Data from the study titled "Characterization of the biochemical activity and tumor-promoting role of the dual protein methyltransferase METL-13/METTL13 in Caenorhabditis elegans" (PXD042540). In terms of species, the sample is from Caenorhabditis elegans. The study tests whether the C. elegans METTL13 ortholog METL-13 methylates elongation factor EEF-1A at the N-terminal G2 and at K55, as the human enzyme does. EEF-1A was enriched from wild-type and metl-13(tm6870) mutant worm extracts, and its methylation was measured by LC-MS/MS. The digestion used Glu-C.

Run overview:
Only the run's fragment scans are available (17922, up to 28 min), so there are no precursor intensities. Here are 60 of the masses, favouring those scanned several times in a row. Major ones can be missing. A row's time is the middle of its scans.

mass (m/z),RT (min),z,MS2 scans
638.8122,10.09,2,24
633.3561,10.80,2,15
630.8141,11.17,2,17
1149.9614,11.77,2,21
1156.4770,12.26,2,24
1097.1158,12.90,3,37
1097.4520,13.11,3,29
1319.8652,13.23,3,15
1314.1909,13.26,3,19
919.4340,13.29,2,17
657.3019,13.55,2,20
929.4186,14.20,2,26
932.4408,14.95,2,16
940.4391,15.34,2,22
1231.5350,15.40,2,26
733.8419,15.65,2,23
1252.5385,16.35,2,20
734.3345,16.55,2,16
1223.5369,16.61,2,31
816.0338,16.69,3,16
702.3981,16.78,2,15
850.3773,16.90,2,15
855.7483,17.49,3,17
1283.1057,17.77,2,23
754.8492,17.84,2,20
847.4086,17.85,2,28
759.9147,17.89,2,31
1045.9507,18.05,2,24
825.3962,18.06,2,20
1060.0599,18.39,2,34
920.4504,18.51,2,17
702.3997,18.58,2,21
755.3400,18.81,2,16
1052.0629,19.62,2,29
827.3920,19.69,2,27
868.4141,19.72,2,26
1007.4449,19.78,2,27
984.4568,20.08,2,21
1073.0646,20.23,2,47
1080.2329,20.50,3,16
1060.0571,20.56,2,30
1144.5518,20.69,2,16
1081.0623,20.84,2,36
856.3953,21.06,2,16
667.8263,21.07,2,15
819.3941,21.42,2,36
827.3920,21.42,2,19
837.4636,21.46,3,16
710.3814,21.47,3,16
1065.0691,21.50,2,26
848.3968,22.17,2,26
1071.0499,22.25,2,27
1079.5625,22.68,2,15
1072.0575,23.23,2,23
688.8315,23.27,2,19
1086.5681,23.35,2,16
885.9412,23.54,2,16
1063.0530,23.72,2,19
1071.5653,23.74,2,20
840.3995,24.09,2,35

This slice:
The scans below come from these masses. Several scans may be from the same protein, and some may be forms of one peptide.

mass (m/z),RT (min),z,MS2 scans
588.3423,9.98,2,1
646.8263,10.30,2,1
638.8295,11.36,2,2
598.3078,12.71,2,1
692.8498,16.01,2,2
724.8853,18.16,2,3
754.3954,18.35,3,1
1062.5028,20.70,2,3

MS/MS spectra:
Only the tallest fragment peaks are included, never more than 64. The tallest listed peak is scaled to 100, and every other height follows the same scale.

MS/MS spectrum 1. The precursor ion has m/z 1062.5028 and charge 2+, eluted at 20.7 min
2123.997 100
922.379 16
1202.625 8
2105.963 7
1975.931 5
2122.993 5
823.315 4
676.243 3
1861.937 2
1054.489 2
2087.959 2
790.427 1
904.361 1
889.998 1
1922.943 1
Best match: DSQTDEFVPDSLSSKILNE (prob. 60%)
Identified fragments:
precursor	2123.997
b8	922.379
y11	1202.625
b7	823.315
b6	676.243
y7	790.427
b8-H2O	904.361

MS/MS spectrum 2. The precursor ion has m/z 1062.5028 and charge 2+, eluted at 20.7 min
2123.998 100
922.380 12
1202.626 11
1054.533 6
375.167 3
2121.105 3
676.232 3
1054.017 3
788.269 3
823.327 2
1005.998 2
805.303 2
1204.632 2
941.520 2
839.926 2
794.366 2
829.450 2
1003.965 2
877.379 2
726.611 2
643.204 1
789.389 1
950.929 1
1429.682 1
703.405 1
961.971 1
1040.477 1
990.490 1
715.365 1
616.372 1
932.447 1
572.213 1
Best match: DSQTDEFVPDSLSSKILNE (prob. 60%)
Identified fragments:
precursor	2123.998
b8	922.380
y11	1202.626
b6	676.232
b7-H2O	805.303
y6	703.405
y5	616.372

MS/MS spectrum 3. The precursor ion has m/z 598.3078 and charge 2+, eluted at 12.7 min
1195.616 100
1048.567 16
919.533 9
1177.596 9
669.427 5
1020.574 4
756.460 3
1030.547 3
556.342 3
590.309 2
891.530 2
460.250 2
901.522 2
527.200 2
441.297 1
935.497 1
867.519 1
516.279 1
Best match: KKALDISYEE (prob. 99%)
Identified fragments:
precursor	1195.616
b9	1048.567
b8	919.533
b6	669.427
a9	1020.574
b7	756.460
b9-H2O	1030.547
b5	556.342
a8	891.530
b8-H2O	901.522
y4	527.200
b9-NH3^2+	516.279

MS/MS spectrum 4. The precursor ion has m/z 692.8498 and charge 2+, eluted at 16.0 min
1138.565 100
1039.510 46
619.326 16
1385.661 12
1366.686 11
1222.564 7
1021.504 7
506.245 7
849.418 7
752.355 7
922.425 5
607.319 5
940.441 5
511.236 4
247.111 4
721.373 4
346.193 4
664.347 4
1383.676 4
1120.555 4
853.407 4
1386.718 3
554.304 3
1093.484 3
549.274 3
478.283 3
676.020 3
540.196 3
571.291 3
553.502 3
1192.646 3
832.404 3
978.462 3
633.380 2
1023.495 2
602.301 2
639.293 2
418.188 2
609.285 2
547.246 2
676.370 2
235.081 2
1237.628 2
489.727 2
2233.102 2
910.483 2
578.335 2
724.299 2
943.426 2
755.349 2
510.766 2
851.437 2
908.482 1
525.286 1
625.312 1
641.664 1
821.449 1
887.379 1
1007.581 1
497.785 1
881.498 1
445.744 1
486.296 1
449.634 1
Best match: TEDGHVITSVVVE (prob. 95%)
Identified fragments:
b11	1138.565
b10	1039.510
b12^2+	619.326
b10-H2O	1021.504
b7	752.355
b9-H2O	922.425
b9	940.441
y3	346.193
b11-H2O	1120.555
b8	853.407
b5	540.196
b12	1237.628

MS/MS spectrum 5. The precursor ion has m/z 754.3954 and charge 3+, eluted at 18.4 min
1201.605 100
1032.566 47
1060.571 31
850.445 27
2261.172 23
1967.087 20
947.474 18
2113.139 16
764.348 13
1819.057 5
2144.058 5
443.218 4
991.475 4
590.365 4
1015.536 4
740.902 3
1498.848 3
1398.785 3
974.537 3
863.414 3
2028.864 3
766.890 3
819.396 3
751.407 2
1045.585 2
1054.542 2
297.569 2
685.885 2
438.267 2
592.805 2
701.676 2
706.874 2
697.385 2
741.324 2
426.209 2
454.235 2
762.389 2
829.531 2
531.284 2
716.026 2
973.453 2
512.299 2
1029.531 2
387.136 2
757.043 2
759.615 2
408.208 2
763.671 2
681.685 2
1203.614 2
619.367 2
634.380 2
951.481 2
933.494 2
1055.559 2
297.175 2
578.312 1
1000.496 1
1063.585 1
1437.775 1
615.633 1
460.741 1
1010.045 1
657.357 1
Best match: GDAAKPPVNPIPLQVPDKEFE (prob. 90%)
Identified fragments:
y10	1201.605
b11	1060.571
b9	850.445
precursor	2261.172
b19	1967.087
y6	764.348
b5	443.218
y8	991.475
b15-NH3^2+	740.902
b14	1398.785
y7	863.414
y10-NH3^2+	592.805
y12-H2O^2+	697.385
y8-H2O	973.453

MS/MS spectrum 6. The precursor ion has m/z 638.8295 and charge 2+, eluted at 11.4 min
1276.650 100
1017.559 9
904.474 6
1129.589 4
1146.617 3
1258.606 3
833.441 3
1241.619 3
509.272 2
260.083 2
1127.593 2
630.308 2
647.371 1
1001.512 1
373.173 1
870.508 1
Best match: MQLADAKTAAKE (prob. 99%)
Identified fragments:
precursor	1276.650
y10	1017.559
y9	904.474
b11	1129.589
y8	833.441
y11-H2O	1127.593
precursor-NH3^2+	630.308
y6	647.371
b10	1001.512

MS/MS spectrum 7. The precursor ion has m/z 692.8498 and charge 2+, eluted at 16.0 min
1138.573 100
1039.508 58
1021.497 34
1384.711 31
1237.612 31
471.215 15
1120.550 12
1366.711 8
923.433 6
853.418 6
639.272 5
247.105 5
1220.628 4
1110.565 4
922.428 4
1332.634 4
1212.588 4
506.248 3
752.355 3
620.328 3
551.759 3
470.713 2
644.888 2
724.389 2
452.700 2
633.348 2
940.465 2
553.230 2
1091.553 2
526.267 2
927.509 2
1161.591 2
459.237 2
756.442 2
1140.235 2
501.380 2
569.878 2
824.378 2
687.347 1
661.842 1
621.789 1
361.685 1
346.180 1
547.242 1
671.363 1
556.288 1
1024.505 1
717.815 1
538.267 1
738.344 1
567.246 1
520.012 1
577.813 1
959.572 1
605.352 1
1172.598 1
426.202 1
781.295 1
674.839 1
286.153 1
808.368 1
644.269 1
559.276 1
The same precursor as scan 4 and at about the same time. The peaks in common include scan 4's b7, b8, b10 and b11.
Best match: TEDGHVITSVVVE (prob. 99%)
Identified fragments:
b11	1138.573
b10	1039.508
b10-H2O	1021.497
b11-H2O	1120.550
b8	853.418
b6	639.272
b9-H2O	922.428
b7	752.355
b9^2+	470.713
y6	633.348
y11^2+	577.813

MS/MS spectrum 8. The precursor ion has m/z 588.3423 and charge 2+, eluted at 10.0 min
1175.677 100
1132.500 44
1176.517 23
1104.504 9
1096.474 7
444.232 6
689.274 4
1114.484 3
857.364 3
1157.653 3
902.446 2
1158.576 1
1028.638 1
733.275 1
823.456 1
Best match: no reliable match

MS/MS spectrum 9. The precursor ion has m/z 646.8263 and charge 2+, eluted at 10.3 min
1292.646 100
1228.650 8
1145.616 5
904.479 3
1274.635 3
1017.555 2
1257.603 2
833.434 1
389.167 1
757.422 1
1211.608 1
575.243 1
Compared with scan 6, the neutral mass is about 15.99 Da heavier. The peaks in common include that scan's y8, y9 and y10.
Best match: M[+15.9949]QLADAKTAAKE (prob. 90%)
Identified fragments:
precursor	1292.646
b11	1145.616
y9	904.479
y10	1017.555
y8	833.434
b5	575.243

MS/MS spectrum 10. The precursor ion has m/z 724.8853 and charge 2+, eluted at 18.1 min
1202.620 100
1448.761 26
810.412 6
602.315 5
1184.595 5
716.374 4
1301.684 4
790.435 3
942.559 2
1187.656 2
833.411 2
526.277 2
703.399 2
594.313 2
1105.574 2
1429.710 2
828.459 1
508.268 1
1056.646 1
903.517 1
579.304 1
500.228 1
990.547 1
Best match: FVPDSLSSKILNE (prob. 99%)
Identified fragments:
y11	1202.620
precursor	1448.761
y11-H2O	1184.595
precursor-NH3^2+	716.374
b12	1301.684
y7	790.435
b11	1187.656
b8	833.411
y6	703.399
y10	1105.574
y8	903.517
y9	990.547

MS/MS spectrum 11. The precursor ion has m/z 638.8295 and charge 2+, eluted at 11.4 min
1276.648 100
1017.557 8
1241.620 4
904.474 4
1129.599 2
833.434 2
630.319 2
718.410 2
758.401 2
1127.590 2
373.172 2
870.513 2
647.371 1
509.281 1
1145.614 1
The same precursor as scan 6 and at about the same time. The peaks in common include scan 6's b11, y6, y8, y9 and y10.
Best match: MQLADAKTAAKE (prob. 99%)
Identified fragments:
precursor	1276.648
y10	1017.557
y9	904.474
b11	1129.599
y8	833.434
precursor-NH3^2+	630.319
y7	718.410
y6	647.371
y10^2+	509.281
y11	1145.614

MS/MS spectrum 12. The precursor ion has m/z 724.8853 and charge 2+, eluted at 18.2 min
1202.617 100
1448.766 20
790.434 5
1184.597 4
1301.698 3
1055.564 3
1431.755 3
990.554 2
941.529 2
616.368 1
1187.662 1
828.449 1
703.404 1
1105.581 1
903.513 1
The same precursor as scan 10 and at about the same time. Shared peaks include scan 10's b11, b12, y6, y7, y8, y9, y10 and y11.
Best match: FVPDSLSSKILNE (prob. 99%)
Identified fragments:
y11	1202.617
precursor	1448.766
y7	790.434
y11-H2O	1184.597
b12	1301.698
y9	990.554
y5	616.368
b11	1187.662
y6	703.404
y10	1105.581
y8	903.513

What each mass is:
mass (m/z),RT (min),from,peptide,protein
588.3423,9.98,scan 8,not assigned,-
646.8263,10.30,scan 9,M[+15.9949]QLADAKTAAKE,map-2
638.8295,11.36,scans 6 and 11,MQLADAKTAAKE,map-2
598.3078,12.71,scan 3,KKALDISYEE,map-2
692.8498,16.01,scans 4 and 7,TEDGHVITSVVVE,byn-1
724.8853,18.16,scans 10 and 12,FVPDSLSSKILNE,byn-1
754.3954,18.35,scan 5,GDAAKPPVNPIPLQVPDKEFE,tnt-2
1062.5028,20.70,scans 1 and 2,DSQTDEFVPDSLSSKILNE (uncertain),"byn-1, if the peptide is right"

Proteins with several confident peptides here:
- Scans 3, 6, 9 and 11: 2 peptides of Methionine aminopeptidase 2 (map-2, H1UBK1). These scans cover residues 55-66 and 143-152 of its 468 residues.
- Scans 4, 7, 10 and 12: 2 peptides of Uncharacterized protein byn-1 (byn-1, Q20932). These scans cover residues 51-63 and 428-440 of its 449 residues. Scans 1 and 2 may belong here too.